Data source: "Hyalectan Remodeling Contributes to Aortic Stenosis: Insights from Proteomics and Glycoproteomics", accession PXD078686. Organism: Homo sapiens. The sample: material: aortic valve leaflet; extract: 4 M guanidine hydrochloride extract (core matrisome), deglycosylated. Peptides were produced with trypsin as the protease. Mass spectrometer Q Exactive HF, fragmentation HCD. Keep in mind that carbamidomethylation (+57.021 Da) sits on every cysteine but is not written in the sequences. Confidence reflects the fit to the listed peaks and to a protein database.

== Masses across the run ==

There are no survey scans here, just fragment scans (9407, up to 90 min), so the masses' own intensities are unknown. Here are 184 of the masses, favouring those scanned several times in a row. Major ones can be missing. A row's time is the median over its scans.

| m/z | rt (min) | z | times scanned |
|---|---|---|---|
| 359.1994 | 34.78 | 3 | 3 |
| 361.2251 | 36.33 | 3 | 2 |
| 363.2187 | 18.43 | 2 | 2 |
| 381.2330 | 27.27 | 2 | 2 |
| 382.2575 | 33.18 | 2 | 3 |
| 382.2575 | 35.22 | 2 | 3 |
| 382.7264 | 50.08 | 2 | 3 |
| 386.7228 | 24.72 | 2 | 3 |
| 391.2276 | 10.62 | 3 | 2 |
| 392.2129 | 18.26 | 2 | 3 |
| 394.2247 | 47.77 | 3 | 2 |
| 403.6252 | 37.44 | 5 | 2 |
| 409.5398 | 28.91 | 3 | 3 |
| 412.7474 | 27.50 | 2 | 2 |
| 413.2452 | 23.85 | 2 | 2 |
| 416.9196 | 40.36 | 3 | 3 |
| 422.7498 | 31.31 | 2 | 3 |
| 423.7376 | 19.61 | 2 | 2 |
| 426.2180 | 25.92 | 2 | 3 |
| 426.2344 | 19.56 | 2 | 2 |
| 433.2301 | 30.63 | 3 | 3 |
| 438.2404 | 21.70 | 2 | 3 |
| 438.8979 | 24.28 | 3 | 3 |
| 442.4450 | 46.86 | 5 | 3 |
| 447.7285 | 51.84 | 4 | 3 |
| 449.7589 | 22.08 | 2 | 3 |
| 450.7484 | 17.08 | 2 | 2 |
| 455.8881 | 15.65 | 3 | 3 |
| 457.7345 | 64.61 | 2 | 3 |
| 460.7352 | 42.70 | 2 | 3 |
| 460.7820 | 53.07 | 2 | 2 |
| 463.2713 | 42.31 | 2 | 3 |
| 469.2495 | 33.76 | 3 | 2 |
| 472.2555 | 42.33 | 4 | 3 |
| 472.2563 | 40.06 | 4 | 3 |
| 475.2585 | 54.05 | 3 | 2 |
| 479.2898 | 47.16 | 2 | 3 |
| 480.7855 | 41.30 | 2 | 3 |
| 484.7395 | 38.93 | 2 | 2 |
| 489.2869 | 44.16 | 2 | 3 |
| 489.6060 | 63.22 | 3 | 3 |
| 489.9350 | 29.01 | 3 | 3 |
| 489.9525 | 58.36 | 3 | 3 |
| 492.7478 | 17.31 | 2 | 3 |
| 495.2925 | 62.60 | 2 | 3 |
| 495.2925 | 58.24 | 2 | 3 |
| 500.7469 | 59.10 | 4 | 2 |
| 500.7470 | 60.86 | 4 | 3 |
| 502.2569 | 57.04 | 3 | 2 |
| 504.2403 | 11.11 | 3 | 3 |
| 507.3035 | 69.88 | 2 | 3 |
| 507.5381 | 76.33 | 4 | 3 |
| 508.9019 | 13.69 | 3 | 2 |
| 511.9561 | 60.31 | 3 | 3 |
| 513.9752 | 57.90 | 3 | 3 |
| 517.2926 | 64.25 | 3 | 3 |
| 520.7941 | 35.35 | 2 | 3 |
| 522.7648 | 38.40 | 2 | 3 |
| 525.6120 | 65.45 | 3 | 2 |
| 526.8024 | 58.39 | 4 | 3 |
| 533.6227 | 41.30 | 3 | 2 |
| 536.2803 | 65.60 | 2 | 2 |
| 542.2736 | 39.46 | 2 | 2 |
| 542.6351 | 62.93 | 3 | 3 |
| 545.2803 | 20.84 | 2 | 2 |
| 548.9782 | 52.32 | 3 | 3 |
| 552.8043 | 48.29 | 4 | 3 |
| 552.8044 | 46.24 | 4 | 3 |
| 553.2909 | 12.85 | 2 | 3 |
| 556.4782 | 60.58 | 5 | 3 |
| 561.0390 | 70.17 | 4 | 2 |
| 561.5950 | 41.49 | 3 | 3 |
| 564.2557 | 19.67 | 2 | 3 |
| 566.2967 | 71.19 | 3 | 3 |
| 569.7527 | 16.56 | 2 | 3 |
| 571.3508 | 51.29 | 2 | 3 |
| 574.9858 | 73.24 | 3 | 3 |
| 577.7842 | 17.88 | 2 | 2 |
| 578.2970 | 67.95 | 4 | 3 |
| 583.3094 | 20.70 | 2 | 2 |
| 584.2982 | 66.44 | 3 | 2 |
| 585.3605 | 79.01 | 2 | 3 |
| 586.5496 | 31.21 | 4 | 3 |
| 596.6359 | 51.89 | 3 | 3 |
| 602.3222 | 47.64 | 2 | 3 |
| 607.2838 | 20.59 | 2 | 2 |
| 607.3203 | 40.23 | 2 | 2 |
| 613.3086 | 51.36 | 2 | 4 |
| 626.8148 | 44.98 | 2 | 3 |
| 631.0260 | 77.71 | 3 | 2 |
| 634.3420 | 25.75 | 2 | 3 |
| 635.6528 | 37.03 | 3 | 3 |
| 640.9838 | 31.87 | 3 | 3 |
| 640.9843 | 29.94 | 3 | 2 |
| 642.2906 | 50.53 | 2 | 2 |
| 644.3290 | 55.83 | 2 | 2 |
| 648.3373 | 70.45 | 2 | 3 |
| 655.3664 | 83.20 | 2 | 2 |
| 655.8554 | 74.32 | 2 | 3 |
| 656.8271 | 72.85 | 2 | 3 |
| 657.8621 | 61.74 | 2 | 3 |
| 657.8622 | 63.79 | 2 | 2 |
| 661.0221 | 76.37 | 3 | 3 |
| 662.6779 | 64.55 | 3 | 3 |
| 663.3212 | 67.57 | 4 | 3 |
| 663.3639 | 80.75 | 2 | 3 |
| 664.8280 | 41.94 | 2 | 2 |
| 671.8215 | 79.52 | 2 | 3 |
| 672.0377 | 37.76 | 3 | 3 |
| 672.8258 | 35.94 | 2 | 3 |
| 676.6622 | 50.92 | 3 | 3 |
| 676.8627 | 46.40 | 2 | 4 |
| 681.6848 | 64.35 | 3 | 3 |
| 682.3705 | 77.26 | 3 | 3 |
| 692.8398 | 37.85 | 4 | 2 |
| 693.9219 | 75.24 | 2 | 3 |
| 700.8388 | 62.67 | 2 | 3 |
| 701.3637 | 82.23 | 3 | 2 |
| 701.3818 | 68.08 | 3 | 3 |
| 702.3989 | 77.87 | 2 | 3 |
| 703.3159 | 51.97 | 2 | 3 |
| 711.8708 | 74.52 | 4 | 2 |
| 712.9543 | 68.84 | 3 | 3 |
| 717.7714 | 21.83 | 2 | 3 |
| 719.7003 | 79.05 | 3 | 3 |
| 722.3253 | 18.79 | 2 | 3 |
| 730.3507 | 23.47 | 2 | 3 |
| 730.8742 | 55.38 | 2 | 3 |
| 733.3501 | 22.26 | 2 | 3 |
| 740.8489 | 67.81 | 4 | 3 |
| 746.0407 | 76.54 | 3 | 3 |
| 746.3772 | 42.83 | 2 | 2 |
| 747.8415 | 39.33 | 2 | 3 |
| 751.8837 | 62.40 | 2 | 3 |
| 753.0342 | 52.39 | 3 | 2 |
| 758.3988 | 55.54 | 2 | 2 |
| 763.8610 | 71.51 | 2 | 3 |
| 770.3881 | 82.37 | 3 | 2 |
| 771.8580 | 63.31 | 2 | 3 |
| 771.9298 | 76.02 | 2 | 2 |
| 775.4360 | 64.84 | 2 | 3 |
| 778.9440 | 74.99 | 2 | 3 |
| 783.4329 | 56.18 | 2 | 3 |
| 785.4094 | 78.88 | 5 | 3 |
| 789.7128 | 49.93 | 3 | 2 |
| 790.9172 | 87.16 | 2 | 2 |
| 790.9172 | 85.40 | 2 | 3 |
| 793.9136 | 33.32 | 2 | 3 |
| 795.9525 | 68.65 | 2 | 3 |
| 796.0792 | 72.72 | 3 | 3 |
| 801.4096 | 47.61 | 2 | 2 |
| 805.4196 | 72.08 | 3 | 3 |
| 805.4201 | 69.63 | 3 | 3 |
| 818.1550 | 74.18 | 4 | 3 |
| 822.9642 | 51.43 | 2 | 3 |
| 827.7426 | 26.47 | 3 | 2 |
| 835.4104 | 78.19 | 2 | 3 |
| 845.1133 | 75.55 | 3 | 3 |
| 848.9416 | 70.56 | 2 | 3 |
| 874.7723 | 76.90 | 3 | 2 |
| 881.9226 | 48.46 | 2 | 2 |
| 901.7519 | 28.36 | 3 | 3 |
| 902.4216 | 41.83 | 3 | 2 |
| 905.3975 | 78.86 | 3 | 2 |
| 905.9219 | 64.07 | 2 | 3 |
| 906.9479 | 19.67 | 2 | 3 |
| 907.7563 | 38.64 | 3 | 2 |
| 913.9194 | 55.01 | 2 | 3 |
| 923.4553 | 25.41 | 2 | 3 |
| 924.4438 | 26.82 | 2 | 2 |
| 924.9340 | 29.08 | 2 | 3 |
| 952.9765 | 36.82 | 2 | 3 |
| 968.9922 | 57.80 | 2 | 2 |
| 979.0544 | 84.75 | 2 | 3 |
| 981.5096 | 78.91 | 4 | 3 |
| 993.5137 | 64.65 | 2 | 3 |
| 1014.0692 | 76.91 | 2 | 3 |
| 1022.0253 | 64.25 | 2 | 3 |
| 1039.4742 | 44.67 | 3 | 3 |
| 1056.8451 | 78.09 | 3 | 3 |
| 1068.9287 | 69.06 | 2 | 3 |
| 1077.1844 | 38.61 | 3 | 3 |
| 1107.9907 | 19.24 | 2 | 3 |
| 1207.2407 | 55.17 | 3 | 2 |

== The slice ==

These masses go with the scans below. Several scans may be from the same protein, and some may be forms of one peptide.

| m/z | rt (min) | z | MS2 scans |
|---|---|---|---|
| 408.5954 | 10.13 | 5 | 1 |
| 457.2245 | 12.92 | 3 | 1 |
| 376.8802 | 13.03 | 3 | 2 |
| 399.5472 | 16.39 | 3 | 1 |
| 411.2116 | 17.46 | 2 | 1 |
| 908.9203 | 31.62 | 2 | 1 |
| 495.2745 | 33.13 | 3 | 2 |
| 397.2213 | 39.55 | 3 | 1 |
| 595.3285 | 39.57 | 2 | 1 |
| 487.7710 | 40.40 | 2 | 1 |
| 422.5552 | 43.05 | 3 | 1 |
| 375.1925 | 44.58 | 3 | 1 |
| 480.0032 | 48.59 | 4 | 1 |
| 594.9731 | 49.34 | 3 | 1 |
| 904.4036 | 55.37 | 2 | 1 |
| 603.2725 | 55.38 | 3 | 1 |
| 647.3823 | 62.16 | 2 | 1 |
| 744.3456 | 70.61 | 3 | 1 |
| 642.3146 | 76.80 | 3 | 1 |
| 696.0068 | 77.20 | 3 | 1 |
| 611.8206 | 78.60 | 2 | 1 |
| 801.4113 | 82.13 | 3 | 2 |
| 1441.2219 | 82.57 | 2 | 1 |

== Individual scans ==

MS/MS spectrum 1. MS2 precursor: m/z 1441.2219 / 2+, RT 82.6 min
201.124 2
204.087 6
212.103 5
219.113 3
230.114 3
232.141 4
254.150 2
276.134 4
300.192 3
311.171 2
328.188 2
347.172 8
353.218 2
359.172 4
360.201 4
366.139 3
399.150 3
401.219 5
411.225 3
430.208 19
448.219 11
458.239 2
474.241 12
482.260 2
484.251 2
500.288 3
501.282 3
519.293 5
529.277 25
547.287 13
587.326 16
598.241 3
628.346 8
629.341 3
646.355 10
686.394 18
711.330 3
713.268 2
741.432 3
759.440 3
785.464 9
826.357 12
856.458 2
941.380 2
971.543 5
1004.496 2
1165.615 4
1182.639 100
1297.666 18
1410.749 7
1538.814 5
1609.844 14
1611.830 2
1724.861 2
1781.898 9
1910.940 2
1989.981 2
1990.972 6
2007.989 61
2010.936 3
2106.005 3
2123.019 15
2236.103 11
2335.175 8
Peptide: AFQTVVLDPEGDAQIDPNWVVLNQGR
Certainty: very high
What each peak is: internal TV at 201.124, internal PN at 212.103, b2 at 219.113, internal QT at 230.114, y2 at 232.141, internal FQ at 276.134, internal TVV at 300.192, internal VLD at 328.188, b3 at 347.172, y3 at 360.201, internal DPEG at 399.150, b4-H2O at 430.208, b4 at 448.219, y4 at 474.241, a5 at 519.293, b5-H2O at 529.277, b5 at 547.287, y5 at 587.326, b6-H2O at 628.346, b6 at 646.355, y6 at 686.394, b7-H2O at 741.432, b7 at 759.440, y7 at 785.464, b8-H2O at 856.458, y8 at 971.543, y18 2+ at 1004.496, y10-NH3 at 1165.615, y10 at 1182.639, y11 at 1297.666, y12 at 1410.749, y13 at 1538.814, y14 at 1609.844, y15 at 1724.861, y16 at 1781.898, y18-H2O at 1989.981, y18-NH3 at 1990.972, y18 at 2007.989, y19-NH3 at 2106.005, y19 at 2123.019, y20 at 2236.103, y21 at 2335.175

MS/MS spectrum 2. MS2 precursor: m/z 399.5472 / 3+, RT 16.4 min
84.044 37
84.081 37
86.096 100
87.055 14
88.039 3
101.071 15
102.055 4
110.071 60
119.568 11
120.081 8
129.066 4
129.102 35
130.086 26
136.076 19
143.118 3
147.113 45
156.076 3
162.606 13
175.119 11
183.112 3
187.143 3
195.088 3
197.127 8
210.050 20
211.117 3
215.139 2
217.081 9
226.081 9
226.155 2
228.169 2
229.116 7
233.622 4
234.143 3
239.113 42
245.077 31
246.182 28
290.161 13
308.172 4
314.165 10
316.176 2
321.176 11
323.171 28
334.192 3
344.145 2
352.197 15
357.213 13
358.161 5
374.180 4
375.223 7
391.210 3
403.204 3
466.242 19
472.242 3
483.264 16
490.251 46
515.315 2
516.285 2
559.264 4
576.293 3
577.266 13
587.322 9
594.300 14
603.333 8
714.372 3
Peptide: HTLNQIDEVK
Certainty: very high
What each peak is: E-H2O immonium at 84.044, K-NH3 immonium at 84.081, L/I immonium at 86.096, N immonium at 87.055, D immonium at 88.039, Q immonium at 101.071, E immonium at 102.055, H immonium at 110.071, y1-H2O at 129.102, y1-NH3 at 130.086, y1 at 147.113, internal TL-CO at 187.143, internal TL-H2O at 197.127, a2 at 211.117, internal TL at 215.139, internal DE-CO at 217.081, y2-H2O at 228.169, internal ID at 229.116, b4 2+ at 233.622, b2 at 239.113, internal DE at 245.077, y2 at 246.182, b3-H2O at 334.192, internal DEV at 344.145, b3 at 352.197, y3-H2O at 357.213, internal IDE at 358.161, y3 at 375.223, b4 at 466.242, y4-H2O at 472.242, y4 at 490.251, b5-H2O at 576.293, b5-NH3 at 577.266, b5 at 594.300, y5 at 603.333, y6-NH3 at 714.372

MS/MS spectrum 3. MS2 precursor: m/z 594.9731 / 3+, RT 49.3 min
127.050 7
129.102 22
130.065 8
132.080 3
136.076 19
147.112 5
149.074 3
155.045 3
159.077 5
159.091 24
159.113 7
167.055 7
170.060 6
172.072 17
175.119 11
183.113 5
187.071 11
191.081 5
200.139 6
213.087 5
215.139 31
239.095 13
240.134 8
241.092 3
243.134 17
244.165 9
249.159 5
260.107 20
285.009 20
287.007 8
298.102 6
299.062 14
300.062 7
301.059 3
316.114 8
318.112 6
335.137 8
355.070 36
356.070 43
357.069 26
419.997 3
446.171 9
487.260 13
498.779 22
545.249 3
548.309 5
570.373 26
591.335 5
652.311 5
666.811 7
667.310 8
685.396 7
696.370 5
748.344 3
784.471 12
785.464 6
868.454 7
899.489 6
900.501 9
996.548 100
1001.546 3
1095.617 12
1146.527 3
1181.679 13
Peptide: IEGEMQVPDVDIRGPK
Certainty: very high
What each peak is: y1-H2O at 129.102, y1 at 147.112, a2 at 215.139, b2 at 243.134, y2 at 244.165, internal EGE-H2O at 298.102, internal EGE at 316.114, internal GEM at 318.112, internal GEMQ at 446.171, y9 2+ at 498.779, y10 2+ at 548.309, y5 at 570.373, y6 at 685.396, internal PDVDIR at 696.370, y7 at 784.471, y8 at 899.489, y9 at 996.548, y10 at 1095.617

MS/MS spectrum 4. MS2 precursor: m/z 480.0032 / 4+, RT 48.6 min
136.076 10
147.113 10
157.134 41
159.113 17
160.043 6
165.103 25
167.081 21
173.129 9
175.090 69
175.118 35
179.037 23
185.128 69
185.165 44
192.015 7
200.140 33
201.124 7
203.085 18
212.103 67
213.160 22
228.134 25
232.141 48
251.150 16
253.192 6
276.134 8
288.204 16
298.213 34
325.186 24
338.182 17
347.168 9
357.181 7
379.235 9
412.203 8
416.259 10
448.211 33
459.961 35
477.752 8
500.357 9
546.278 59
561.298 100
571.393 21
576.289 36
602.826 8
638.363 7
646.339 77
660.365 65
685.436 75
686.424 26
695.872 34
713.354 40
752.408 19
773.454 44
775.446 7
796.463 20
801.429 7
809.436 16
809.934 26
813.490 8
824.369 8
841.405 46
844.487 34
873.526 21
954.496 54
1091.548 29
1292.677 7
Peptide: AMPNLVSLHLQHCQIR
Certainty: very high
What each peak is: a2 at 175.090, y1 at 175.118, b2 at 203.085, y2 at 288.204, internal PNL at 325.186, internal SLH at 338.182, y5 2+ at 357.181, y3 at 416.259, y7 2+ at 477.752, y8 2+ at 546.278, y4 at 576.289, b11 2+ at 602.826, y10 2+ at 646.339, y11 2+ at 695.872, b7 at 713.354, y12 2+ at 752.408, y13 2+ at 809.436, y13 2+ 13C at 809.934, y6-NH3 at 824.369, y6 at 841.405, y7 at 954.496, y8 at 1091.548

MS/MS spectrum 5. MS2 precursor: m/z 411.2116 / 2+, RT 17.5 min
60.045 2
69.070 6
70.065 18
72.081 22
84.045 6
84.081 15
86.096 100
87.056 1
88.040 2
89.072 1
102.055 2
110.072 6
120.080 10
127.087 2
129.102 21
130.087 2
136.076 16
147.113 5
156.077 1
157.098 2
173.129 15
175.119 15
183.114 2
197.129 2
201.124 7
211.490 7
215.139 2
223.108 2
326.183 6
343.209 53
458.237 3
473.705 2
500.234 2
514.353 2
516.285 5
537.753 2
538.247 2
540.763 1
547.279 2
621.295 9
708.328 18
Peptide: ISYDPAR
Certainty: very high
What each peak is: S immonium at 60.045, P immonium at 70.065, L/I immonium at 86.096, D immonium at 88.040, Y immonium at 136.076, a2 at 173.129, y1 at 175.119, b2-H2O at 183.114, b2 at 201.124, y3-NH3 at 326.183, y3 at 343.209, y4 at 458.237, y5 at 621.295, y6 at 708.328

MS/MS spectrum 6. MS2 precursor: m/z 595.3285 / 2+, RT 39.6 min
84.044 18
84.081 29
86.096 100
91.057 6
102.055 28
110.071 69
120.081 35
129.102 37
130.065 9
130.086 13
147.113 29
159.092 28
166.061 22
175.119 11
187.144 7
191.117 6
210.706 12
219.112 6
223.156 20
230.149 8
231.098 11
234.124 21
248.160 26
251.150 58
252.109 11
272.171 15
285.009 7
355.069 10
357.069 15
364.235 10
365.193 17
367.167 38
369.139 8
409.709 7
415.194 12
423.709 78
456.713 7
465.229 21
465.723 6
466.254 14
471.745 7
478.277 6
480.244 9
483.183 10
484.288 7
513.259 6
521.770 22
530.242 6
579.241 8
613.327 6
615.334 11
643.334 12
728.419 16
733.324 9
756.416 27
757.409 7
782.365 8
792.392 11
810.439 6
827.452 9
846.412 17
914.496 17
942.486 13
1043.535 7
Peptide: RFGGPAGLWTK
Certainty: high
What each peak is: K-NH3 immonium at 84.081, L/I immonium at 86.096, F immonium at 120.081, y1-H2O at 129.102, y1-NH3 at 130.086, y1 at 147.113, W immonium at 159.092, y2-H2O at 230.149, y2 at 248.160, b9 2+ at 471.745, a7 at 615.334, b7 at 643.334, a8 at 728.419, b8 at 756.416, a9 at 914.496, b9 at 942.486, b10 at 1043.535

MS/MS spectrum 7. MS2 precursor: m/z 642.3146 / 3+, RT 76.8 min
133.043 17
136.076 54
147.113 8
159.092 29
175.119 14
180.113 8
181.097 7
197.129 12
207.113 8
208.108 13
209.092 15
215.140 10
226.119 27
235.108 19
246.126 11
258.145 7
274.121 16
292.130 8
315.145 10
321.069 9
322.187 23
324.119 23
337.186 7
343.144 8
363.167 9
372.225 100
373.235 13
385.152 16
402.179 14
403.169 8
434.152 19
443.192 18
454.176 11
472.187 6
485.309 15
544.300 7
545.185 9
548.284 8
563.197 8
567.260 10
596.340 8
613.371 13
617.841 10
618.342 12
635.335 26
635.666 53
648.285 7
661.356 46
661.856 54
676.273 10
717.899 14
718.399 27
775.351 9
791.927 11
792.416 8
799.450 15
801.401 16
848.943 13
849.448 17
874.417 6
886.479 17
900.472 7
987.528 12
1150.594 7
Peptide: ELCCLVYTSWQIPQK
Certainty: very high
What each peak is: C(cam) immonium at 133.043, Y immonium at 136.076, y1 at 147.113, W immonium at 159.092, a2 at 215.140, y2-NH3 at 258.145, y3 at 372.225, b3-H2O at 385.152, internal SWQ at 402.179, b3 at 403.169, internal LCC at 434.152, y4 at 485.309, b4-H2O at 545.185, b4 at 563.197, y5-NH3 at 596.340, y5 at 613.371, a5 at 648.285, b5 at 676.273, b6 at 775.351, y6 at 799.450, y7 at 886.479, y8 at 987.528, y9 at 1150.594

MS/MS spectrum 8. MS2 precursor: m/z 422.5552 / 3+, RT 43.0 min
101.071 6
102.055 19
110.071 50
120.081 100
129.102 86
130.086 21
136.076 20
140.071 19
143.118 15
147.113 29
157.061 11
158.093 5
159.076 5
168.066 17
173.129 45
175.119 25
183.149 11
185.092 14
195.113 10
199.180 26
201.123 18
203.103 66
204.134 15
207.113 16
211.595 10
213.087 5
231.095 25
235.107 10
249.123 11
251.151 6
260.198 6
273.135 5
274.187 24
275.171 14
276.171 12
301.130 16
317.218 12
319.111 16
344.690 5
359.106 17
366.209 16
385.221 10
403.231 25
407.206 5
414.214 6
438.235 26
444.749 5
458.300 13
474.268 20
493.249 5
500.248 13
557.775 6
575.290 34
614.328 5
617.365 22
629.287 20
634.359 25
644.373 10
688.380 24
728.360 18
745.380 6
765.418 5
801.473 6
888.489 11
Peptide: TEFSIIHYAGK
Certainty: very high
What each peak is: E immonium at 102.055, H immonium at 110.071, F immonium at 120.081, y1-H2O at 129.102, y1-NH3 at 130.086, Y immonium at 136.076, y1 at 147.113, a2 at 203.103, y2 at 204.134, b2-H2O at 213.087, b2 at 231.095, y3 at 275.171, y6 2+ at 344.690, internal IHY at 414.214, y4 at 438.235, y8 2+ at 444.749, y5 at 575.290, y6 at 688.380, y7 at 801.473, y8 at 888.489

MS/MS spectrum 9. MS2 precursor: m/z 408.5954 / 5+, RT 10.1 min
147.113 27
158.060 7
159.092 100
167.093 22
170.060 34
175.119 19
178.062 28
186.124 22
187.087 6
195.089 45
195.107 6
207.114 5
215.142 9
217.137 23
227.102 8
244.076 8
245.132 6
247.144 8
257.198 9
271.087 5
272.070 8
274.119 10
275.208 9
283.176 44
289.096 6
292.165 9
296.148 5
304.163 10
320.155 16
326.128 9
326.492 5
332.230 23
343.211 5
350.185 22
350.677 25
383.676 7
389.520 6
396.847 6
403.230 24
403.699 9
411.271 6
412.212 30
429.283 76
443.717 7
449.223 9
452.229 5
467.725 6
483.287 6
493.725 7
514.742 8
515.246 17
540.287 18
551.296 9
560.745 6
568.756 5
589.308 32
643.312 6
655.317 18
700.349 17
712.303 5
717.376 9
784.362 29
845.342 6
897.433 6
Peptide: YKKPECQSDWQCPGKK
Certainty: very high
What each peak is: y1 at 147.113, W immonium at 159.092, y4 2+ at 215.142, y2-H2O at 257.198, y2 at 275.208, internal PGK at 283.176, b2 at 292.165, y3 at 332.230, y6-NH3 2+ at 350.677, b3-NH3 at 403.230, b6 2+ at 403.699, y4-H2O at 411.271, y4 at 429.283, y7-NH3 2+ at 443.717, y7 2+ at 452.229, b7 2+ at 467.725, b9 2+ at 568.756, y5 at 589.308, y6-NH3 at 700.349, y6 at 717.376

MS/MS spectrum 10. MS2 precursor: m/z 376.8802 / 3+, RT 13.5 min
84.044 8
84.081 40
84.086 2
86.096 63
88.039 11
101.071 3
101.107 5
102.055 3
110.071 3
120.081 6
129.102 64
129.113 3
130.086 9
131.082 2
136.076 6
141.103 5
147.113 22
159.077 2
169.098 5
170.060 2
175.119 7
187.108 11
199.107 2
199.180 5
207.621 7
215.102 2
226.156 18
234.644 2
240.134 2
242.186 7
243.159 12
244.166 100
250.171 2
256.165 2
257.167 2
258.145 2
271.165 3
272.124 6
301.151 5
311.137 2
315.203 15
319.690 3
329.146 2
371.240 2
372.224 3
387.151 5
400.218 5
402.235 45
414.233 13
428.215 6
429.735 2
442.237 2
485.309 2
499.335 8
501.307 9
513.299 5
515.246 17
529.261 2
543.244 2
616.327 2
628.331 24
Peptide: IKGDVDVSAPK
Certainty: very high
What each peak is: K-NH3 immonium at 84.081, L/I immonium at 86.096, D immonium at 88.039, K immonium at 101.107, y1-H2O at 129.102, y1-NH3 at 130.086, internal SA-CO at 131.082, b3-H2O 2+ at 141.103, y1 at 147.113, internal SA at 159.077, internal AP at 169.098, internal VS at 187.108, b4-NH3 2+ at 199.107, b4 2+ at 207.621, internal DV at 215.102, y2-H2O at 226.156, internal VSA-H2O at 240.134, b2 at 242.186, y2 at 244.166, internal VSA at 258.145, internal GDV at 272.124, internal KGD at 301.151, y3 at 315.203, internal GDVD at 387.151, internal KGDV at 400.218, y4 at 402.235, b4 at 414.233, a5 at 485.309, y5 at 501.307, b5 at 513.299, y6 at 616.327, b6 at 628.331

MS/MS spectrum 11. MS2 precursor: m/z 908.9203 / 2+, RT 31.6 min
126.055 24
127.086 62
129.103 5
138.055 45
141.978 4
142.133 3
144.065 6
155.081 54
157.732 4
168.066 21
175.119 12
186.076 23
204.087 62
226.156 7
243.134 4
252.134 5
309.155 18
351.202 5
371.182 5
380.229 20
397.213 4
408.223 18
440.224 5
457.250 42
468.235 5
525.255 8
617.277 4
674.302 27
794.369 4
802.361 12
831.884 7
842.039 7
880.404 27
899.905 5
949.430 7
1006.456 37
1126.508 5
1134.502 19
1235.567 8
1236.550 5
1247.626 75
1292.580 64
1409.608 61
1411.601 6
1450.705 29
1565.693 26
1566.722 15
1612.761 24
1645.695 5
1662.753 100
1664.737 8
Peptide: GPPGVN[Deamidated]GTQGFQGCPGQR via the M+2 peak
Certainty: high
What each peak is: a2 at 127.086, b2 at 155.081, y1 at 175.119, b3 at 252.134, b4 at 309.155, internal PPGV at 351.202, a5 at 380.229, b5 at 408.223, y4-NH3 at 440.224, y4 at 457.250, y5 at 617.277, y6 at 674.302, y7 at 802.361, y8 at 949.430, y9 at 1006.456, y10 at 1134.502, y11 at 1235.567, y12 at 1292.580

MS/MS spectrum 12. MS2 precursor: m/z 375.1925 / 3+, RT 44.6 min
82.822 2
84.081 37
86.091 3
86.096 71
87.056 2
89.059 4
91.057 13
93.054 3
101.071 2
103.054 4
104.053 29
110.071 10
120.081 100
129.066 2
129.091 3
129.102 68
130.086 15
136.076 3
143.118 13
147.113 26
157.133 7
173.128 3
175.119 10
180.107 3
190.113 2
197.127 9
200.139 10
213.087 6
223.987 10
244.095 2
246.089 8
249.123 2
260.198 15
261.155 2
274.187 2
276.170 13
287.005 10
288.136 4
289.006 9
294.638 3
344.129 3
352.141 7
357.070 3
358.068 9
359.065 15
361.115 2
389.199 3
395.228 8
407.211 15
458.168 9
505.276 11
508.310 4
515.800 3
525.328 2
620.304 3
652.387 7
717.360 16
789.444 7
Peptide: FKMPDMNIK
Certainty: very high
What each peak is: K-NH3 immonium at 84.081, L/I immonium at 86.096, N immonium at 87.056, M immonium at 104.053, F immonium at 120.081, y1-H2O at 129.102, y1-NH3 at 130.086, y1 at 147.113, internal PD at 213.087, internal MN at 246.089, y2 at 260.198, b2 at 276.170, internal MPD at 344.129, internal DMN at 361.115, b3-H2O at 389.199, b3 at 407.211, internal PDMN at 458.168, y4 at 505.276, y5 at 620.304, y6 at 717.360

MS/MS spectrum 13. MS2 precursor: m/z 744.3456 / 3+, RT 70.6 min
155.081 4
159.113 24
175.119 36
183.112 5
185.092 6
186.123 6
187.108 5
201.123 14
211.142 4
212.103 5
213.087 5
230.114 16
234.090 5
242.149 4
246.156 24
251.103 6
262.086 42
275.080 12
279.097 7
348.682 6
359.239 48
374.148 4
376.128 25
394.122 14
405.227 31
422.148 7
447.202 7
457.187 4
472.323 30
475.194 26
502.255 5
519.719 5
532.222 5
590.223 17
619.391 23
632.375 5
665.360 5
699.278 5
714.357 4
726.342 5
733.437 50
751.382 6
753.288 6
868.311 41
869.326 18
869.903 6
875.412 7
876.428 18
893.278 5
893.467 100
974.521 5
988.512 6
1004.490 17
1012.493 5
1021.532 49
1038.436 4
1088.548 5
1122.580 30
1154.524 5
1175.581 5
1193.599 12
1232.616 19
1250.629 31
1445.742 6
Peptide: TCNVDYDIGATQCNFILAR
Certainty: very high
What each peak is: y1 at 175.119, internal TQ-H2O at 212.103, internal TQ at 230.114, a2 at 234.090, internal IGA at 242.149, y2 at 246.156, internal DY-CO at 251.103, b2 at 262.086, internal CN at 275.080, internal DY at 279.097, y3 at 359.239, internal CNV at 374.148, b3 at 376.128, internal DYD at 394.122, internal CNF at 422.148, a4 at 447.202, b4-H2O at 457.187, y4 at 472.323, b4 at 475.194, b5 at 590.223, y5 at 619.391, y6 at 733.437, b6 at 753.288, b7 at 868.311, y15-H2O 2+ at 869.903, y7-NH3 at 876.428, y7 at 893.467, y8-NH3 at 1004.490, y8 at 1021.532, y9 at 1122.580, y10-H2O at 1175.581, y10 at 1193.599, y11-H2O at 1232.616, y11 at 1250.629

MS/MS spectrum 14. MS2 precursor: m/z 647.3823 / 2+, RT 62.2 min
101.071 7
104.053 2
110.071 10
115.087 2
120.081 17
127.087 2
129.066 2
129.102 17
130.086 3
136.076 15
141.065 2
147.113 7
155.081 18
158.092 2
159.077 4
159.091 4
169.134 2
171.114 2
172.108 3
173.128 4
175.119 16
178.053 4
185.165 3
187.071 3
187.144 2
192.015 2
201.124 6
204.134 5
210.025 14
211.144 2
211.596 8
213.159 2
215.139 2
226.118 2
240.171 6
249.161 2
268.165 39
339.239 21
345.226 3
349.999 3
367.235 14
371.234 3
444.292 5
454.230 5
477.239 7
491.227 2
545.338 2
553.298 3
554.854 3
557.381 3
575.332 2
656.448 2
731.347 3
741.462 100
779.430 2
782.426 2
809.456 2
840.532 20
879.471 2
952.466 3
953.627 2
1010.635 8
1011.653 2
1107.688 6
Peptide: GEPGLVPVVTGIR
Certainty: very high
What each peak is: y1-NH3 at 158.092, a2 at 159.077, y1 at 175.119, b2 at 187.071, internal PGL at 268.165, y3 at 345.226, internal PGLV at 367.235, y7 2+ at 371.234, b5 at 454.230, y5 at 545.338, b6 at 553.298, y7 at 741.462, y8 at 840.532, y10 at 1010.635, y11 at 1107.688

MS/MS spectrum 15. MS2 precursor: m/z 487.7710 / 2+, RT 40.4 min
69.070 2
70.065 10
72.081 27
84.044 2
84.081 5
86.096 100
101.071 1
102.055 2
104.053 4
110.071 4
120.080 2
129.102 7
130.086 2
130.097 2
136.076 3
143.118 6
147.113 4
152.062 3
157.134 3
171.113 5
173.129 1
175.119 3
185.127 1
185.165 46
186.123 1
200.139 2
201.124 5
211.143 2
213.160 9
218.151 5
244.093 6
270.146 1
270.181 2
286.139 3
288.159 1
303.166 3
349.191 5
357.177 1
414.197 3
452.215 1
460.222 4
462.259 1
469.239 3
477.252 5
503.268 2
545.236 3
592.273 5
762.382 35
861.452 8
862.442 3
Peptide: IVGLDQMAK
Certainty: very high
What each peak is: V immonium at 72.081, Q-NH3 immonium at 84.044, K-NH3 immonium at 84.081, L/I immonium at 86.096, Q immonium at 101.071, M immonium at 104.053, y1-H2O at 129.102, y1-NH3 at 130.086, internal GL-CO at 143.118, y1 at 147.113, internal GL at 171.113, a2 at 185.165, y2-H2O at 200.139, y2-NH3 at 201.124, b2 at 213.160, y2 at 218.151, internal DQ at 244.093, b3 at 270.181, internal GLD at 286.139, y3 at 349.191, internal LDQ at 357.177, internal GLDQ at 414.197, y4-NH3 at 460.222, y4 at 477.252, y5 at 592.273, y7 at 762.382, y8 at 861.452

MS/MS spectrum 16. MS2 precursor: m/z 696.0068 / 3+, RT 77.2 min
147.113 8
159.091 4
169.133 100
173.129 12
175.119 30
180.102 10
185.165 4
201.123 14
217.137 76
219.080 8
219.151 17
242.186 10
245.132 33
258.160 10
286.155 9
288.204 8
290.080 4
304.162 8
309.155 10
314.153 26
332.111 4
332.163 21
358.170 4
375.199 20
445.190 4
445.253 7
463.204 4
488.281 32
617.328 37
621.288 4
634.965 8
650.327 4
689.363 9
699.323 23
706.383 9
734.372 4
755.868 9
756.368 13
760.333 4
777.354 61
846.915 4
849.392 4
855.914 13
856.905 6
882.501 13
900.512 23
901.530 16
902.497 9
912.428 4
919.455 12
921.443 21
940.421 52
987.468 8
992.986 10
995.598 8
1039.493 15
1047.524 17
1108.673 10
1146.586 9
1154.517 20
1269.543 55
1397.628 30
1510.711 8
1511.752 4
Peptide: LMMSLLKDDVYCELAER
Certainty: very high
What each peak is: internal SL-CO at 173.129, y1 at 175.119, internal SL at 201.123, a2 at 217.137, internal MS at 219.080, internal LK at 242.186, b2 at 245.132, y2-H2O at 286.155, internal CE at 290.080, y2 at 304.162, internal MSL-H2O at 314.153, internal MSL at 332.163, y3-NH3 at 358.170, y3 at 375.199, b4-H2O at 445.190, b4 at 463.204, y4 at 488.281, y5 at 617.328, y11 2+ at 699.323, y12 2+ at 755.868, y12 2+ 13C at 756.368, y6-NH3 at 760.333, y6 at 777.354, y14-H2O 2+ at 846.915, y14 2+ at 855.914, y15-H2O 2+ at 912.428, y15 2+ at 921.443, y7 at 940.421, y8 at 1039.493, b9 at 1047.524, b10 at 1146.586, y9 at 1154.517, y10 at 1269.543, y11 at 1397.628, y12 at 1510.711

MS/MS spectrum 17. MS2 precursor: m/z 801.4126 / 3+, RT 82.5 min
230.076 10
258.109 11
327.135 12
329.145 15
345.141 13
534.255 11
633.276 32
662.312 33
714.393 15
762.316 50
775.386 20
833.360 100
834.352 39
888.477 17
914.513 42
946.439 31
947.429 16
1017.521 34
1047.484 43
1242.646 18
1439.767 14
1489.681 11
Peptide: MRDVVLSIVNDLTIAESNCPR
Certainty: high
What each peak is: internal ND at 230.076, internal VND at 329.145, y5 at 633.276, b6 at 714.393, y6 at 762.316, y7 at 833.360, b8 at 914.513, y8 at 946.439, y9 at 1047.484, b11 at 1242.646, b13-NH3 at 1439.767

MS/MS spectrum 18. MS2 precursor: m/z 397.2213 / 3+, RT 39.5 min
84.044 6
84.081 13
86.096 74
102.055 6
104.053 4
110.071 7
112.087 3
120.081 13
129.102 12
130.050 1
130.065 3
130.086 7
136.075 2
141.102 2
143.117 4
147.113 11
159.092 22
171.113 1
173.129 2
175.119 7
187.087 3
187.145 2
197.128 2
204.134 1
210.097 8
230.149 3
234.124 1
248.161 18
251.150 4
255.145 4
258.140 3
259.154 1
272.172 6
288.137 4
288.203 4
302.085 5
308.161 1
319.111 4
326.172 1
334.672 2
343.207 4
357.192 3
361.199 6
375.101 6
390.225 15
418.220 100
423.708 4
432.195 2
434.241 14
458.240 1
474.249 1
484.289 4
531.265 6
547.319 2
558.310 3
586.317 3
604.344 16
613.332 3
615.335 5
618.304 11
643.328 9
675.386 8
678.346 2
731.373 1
The same neutral mass as scan 6, at another charge and at about the same time. The peaks in common include scan 6's b7, y1 and y2.
Peptide: RFGGPAGLWTK
Certainty: very high
What each peak is: K-NH3 immonium at 84.081, L/I immonium at 86.096, R-NH3 immonium at 112.087, F immonium at 120.081, y1-H2O at 129.102, y1-NH3 at 130.086, internal GL-CO at 143.117, y1 at 147.113, W immonium at 159.092, internal GL at 171.113, y2-H2O at 230.149, y2 at 248.161, b5 2+ at 258.140, internal WT at 288.137, internal GLW at 357.192, b3 at 361.199, a4 at 390.225, b4 at 418.220, y3 at 434.241, internal GLWT at 458.240, y4 at 547.319, y5 at 604.344, a7 at 615.335, b7 at 643.328, y6 at 675.386

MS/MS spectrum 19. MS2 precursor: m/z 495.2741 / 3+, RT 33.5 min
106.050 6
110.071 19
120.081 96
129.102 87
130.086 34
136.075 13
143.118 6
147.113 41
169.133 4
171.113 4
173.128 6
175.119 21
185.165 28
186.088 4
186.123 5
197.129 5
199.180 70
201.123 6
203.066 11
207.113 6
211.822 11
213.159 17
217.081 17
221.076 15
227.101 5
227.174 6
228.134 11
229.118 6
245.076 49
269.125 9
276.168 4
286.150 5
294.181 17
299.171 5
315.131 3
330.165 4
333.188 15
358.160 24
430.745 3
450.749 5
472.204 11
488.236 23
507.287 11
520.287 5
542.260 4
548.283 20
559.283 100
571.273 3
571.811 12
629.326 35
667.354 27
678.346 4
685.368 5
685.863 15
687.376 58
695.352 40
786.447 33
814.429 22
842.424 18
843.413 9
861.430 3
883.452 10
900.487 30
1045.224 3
Peptide: IIDELNVKPEGTR
Certainty: very high
What each peak is: y1 at 175.119, a2 at 199.180, b2 at 227.174, y2 at 276.168, y3 at 333.188, internal IDE at 358.160, y8 2+ at 450.749, internal DELN at 472.204, y9 2+ at 507.287, y5-NH3 at 542.260, y5 at 559.283, y10 2+ at 571.811, y11 2+ at 629.326, y12 2+ at 685.863, y6 at 687.376, y7 at 786.447, y8-NH3 at 883.452, y8 at 900.487

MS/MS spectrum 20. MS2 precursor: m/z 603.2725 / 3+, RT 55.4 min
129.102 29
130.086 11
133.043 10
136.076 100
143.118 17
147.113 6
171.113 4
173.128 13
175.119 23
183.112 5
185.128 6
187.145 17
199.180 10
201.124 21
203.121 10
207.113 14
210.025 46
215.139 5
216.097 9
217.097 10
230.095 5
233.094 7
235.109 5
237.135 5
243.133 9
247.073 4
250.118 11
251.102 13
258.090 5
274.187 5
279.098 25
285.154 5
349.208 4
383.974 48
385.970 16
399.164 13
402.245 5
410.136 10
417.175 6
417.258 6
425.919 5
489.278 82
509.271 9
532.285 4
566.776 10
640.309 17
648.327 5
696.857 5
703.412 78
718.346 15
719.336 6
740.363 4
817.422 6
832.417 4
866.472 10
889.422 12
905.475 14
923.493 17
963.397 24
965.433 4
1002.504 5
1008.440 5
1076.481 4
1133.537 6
Peptide: YDMVTDCGYTISQVR
Certainty: very high
What each peak is: C(cam) immonium at 133.043, Y immonium at 136.076, internal VT-CO at 173.128, y1 at 175.119, internal VT-H2O at 183.112, internal TI-CO at 187.145, internal VT at 201.124, internal TI at 215.139, internal SQ at 216.097, internal DM at 247.073, a2 at 251.102, y2 at 274.187, b2 at 279.098, y3 at 402.245, b3 at 410.136, y4 at 489.278, y6 at 703.412, y7 at 866.472, y8-H2O at 905.475, y8 at 923.493

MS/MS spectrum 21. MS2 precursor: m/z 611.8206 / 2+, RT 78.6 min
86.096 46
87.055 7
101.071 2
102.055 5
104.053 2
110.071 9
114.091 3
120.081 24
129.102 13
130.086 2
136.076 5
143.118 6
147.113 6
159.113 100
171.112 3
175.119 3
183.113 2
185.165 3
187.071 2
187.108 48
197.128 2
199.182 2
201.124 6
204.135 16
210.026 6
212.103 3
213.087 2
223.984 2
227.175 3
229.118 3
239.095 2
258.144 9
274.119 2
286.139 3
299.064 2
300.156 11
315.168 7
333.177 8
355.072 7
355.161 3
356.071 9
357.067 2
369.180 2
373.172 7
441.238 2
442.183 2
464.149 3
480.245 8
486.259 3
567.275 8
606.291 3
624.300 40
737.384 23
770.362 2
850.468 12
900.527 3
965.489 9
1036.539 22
Peptide: SVADLLGSFEGK
Certainty: very high
What each peak is: L/I immonium at 86.096, E immonium at 102.055, F immonium at 120.081, y1-H2O at 129.102, y1-NH3 at 130.086, internal VA-CO at 143.118, y1 at 147.113, a2 at 159.113, internal VA at 171.112, internal AD at 187.071, b2 at 187.108, internal LL-CO at 199.182, internal DL-CO at 201.124, y2 at 204.135, internal LL at 227.175, internal DL at 229.118, b3 at 258.144, internal VAD at 286.139, internal ADL at 300.156, y3-H2O at 315.168, y3 at 333.177, b4-H2O at 355.161, b4 at 373.172, y4 at 480.245, b5 at 486.259, y5 at 567.275, y6-H2O at 606.291, y6 at 624.300, y7 at 737.384, y8 at 850.468, y9 at 965.489, y10 at 1036.539

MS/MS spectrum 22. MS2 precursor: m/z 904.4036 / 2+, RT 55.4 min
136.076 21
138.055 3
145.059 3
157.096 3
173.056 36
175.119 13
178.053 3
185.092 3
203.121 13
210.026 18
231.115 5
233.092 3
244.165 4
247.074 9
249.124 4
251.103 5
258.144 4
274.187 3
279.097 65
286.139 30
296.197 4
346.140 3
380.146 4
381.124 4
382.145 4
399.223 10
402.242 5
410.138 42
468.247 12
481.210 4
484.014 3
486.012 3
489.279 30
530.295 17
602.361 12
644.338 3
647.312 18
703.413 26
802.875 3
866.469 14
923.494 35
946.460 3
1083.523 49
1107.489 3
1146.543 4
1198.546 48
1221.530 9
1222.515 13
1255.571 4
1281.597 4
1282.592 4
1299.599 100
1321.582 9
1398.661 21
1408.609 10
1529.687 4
The same neutral mass as scan 20, at another charge and at about the same time. Shared peaks include that scan's b3, y1, y2, y3, y4, y6, y7 and y8.
Peptide: YDMVTDCGYTISQVR
Certainty: very high
What each peak is: Y immonium at 136.076, y1 at 175.119, internal MV-CO at 203.121, internal MV at 231.115, internal DM at 247.074, a2 at 251.103, y2 at 274.187, b2 at 279.097, internal DMV at 346.140, internal CGY at 381.124, a3 at 382.145, y3 at 402.242, b3 at 410.138, y4 at 489.279, y5 at 602.361, y6 at 703.413, y7 at 866.469, y8 at 923.494, y9 at 1083.523, y10 at 1198.546, y11-H2O at 1281.597, y11-H2O 13C at 1282.592, y11 at 1299.599, y12 at 1398.661, y13 at 1529.687

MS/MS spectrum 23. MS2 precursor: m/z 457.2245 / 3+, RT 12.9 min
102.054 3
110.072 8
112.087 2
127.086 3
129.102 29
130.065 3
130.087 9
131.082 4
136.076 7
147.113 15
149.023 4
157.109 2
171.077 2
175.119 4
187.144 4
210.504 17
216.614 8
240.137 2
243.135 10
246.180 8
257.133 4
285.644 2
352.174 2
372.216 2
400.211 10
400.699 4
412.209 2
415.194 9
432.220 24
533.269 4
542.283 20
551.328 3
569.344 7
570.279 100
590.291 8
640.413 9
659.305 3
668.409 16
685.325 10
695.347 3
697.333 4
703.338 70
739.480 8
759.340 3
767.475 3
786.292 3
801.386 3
Peptide: TTICNLYTMPR
Certainty: very low
What each peak is: R-NH3 immonium at 112.087, Y immonium at 136.076, y1-H2O at 157.109, y1 at 175.119, b6-H2O at 685.325, b6 at 703.338

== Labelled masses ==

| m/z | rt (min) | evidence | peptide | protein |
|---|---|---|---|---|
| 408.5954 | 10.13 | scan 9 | YKKPECQSDWQCPGKK | SLPI |
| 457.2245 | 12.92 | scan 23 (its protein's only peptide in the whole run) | TTICNLYTMPR (only a guess) | FNIP1, if the peptide is right (rests on one peptide) |
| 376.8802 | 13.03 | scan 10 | IKGDVDVSAPK | AHNAK |
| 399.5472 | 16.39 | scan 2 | HTLNQIDEVK | AHSG |
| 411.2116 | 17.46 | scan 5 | ISYDPAR | IL17D |
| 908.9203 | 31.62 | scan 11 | GPPGVN[Deamidated]GTQGFQGCPGQR via the M+2 peak | COL6A3 |
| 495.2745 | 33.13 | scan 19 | IIDELNVKPEGTR | COL6A3 |
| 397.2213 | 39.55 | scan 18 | RFGGPAGLWTK | OLFML3 |
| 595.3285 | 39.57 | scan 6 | RFGGPAGLWTK | OLFML3 |
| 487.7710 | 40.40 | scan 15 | IVGLDQMAK | MYH11 |
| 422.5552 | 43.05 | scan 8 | TEFSIIHYAGK | MYH11 |
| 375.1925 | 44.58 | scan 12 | FKMPDMNIK | AHNAK |
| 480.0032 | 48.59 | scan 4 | AMPNLVSLHLQHCQIR | CHAD |
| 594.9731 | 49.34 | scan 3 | IEGEMQVPDVDIRGPK | AHNAK |
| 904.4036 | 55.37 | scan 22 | YDMVTDCGYTISQVR | OLFML3 |
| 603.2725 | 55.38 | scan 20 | YDMVTDCGYTISQVR | OLFML3 |
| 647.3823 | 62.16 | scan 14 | GEPGLVPVVTGIR | COL5A2 |
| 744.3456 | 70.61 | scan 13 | TCNVDYDIGATQCNFILAR | AEBP1 |
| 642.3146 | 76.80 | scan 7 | ELCCLVYTSWQIPQK | CCL18 |
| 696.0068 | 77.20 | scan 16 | LMMSLLKDDVYCELAER | CCDC80 |
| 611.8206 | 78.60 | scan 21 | SVADLLGSFEGK | CCDC80 |
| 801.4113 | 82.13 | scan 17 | MRDVVLSIVNDLTIAESNCPR | COL6A3 |
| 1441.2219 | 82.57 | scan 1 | AFQTVVLDPEGDAQIDPNWVVLNQGR | COMP |

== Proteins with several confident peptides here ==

- Scans 3, 10 and 12: 3 peptides of Neuroblast differentiation-associated protein AHNAK (AHNAK, Q09666). These scans cover residues 1092-1107, 2326-2336 and 3531-3539 of its 5890 residues.
- Scans 6, 18, 20 and 22: 2 peptides of Olfactomedin-like protein 3 (OLFML3, Q9NRN5). These scans cover residues 129-143 and 150-160 of its 406 residues.
- Scans 8 and 15: 2 peptides of Myosin-11 (MYH11, P35749). These scans cover residues 573-583 and 625-633 of its 1972 residues.
- Scans 11, 17 and 19: 3 peptides of Collagen alpha-3(VI) chain (COL6A3, P12111). These scans cover residues 862-874, 2074-2091 and 2421-2441 of its 3177 residues.
- Scans 16 and 21: 2 peptides of Coiled-coil domain-containing protein 80 (CCDC80, Q76M96). These scans cover residues 166-182 and 611-622 of its 950 residues.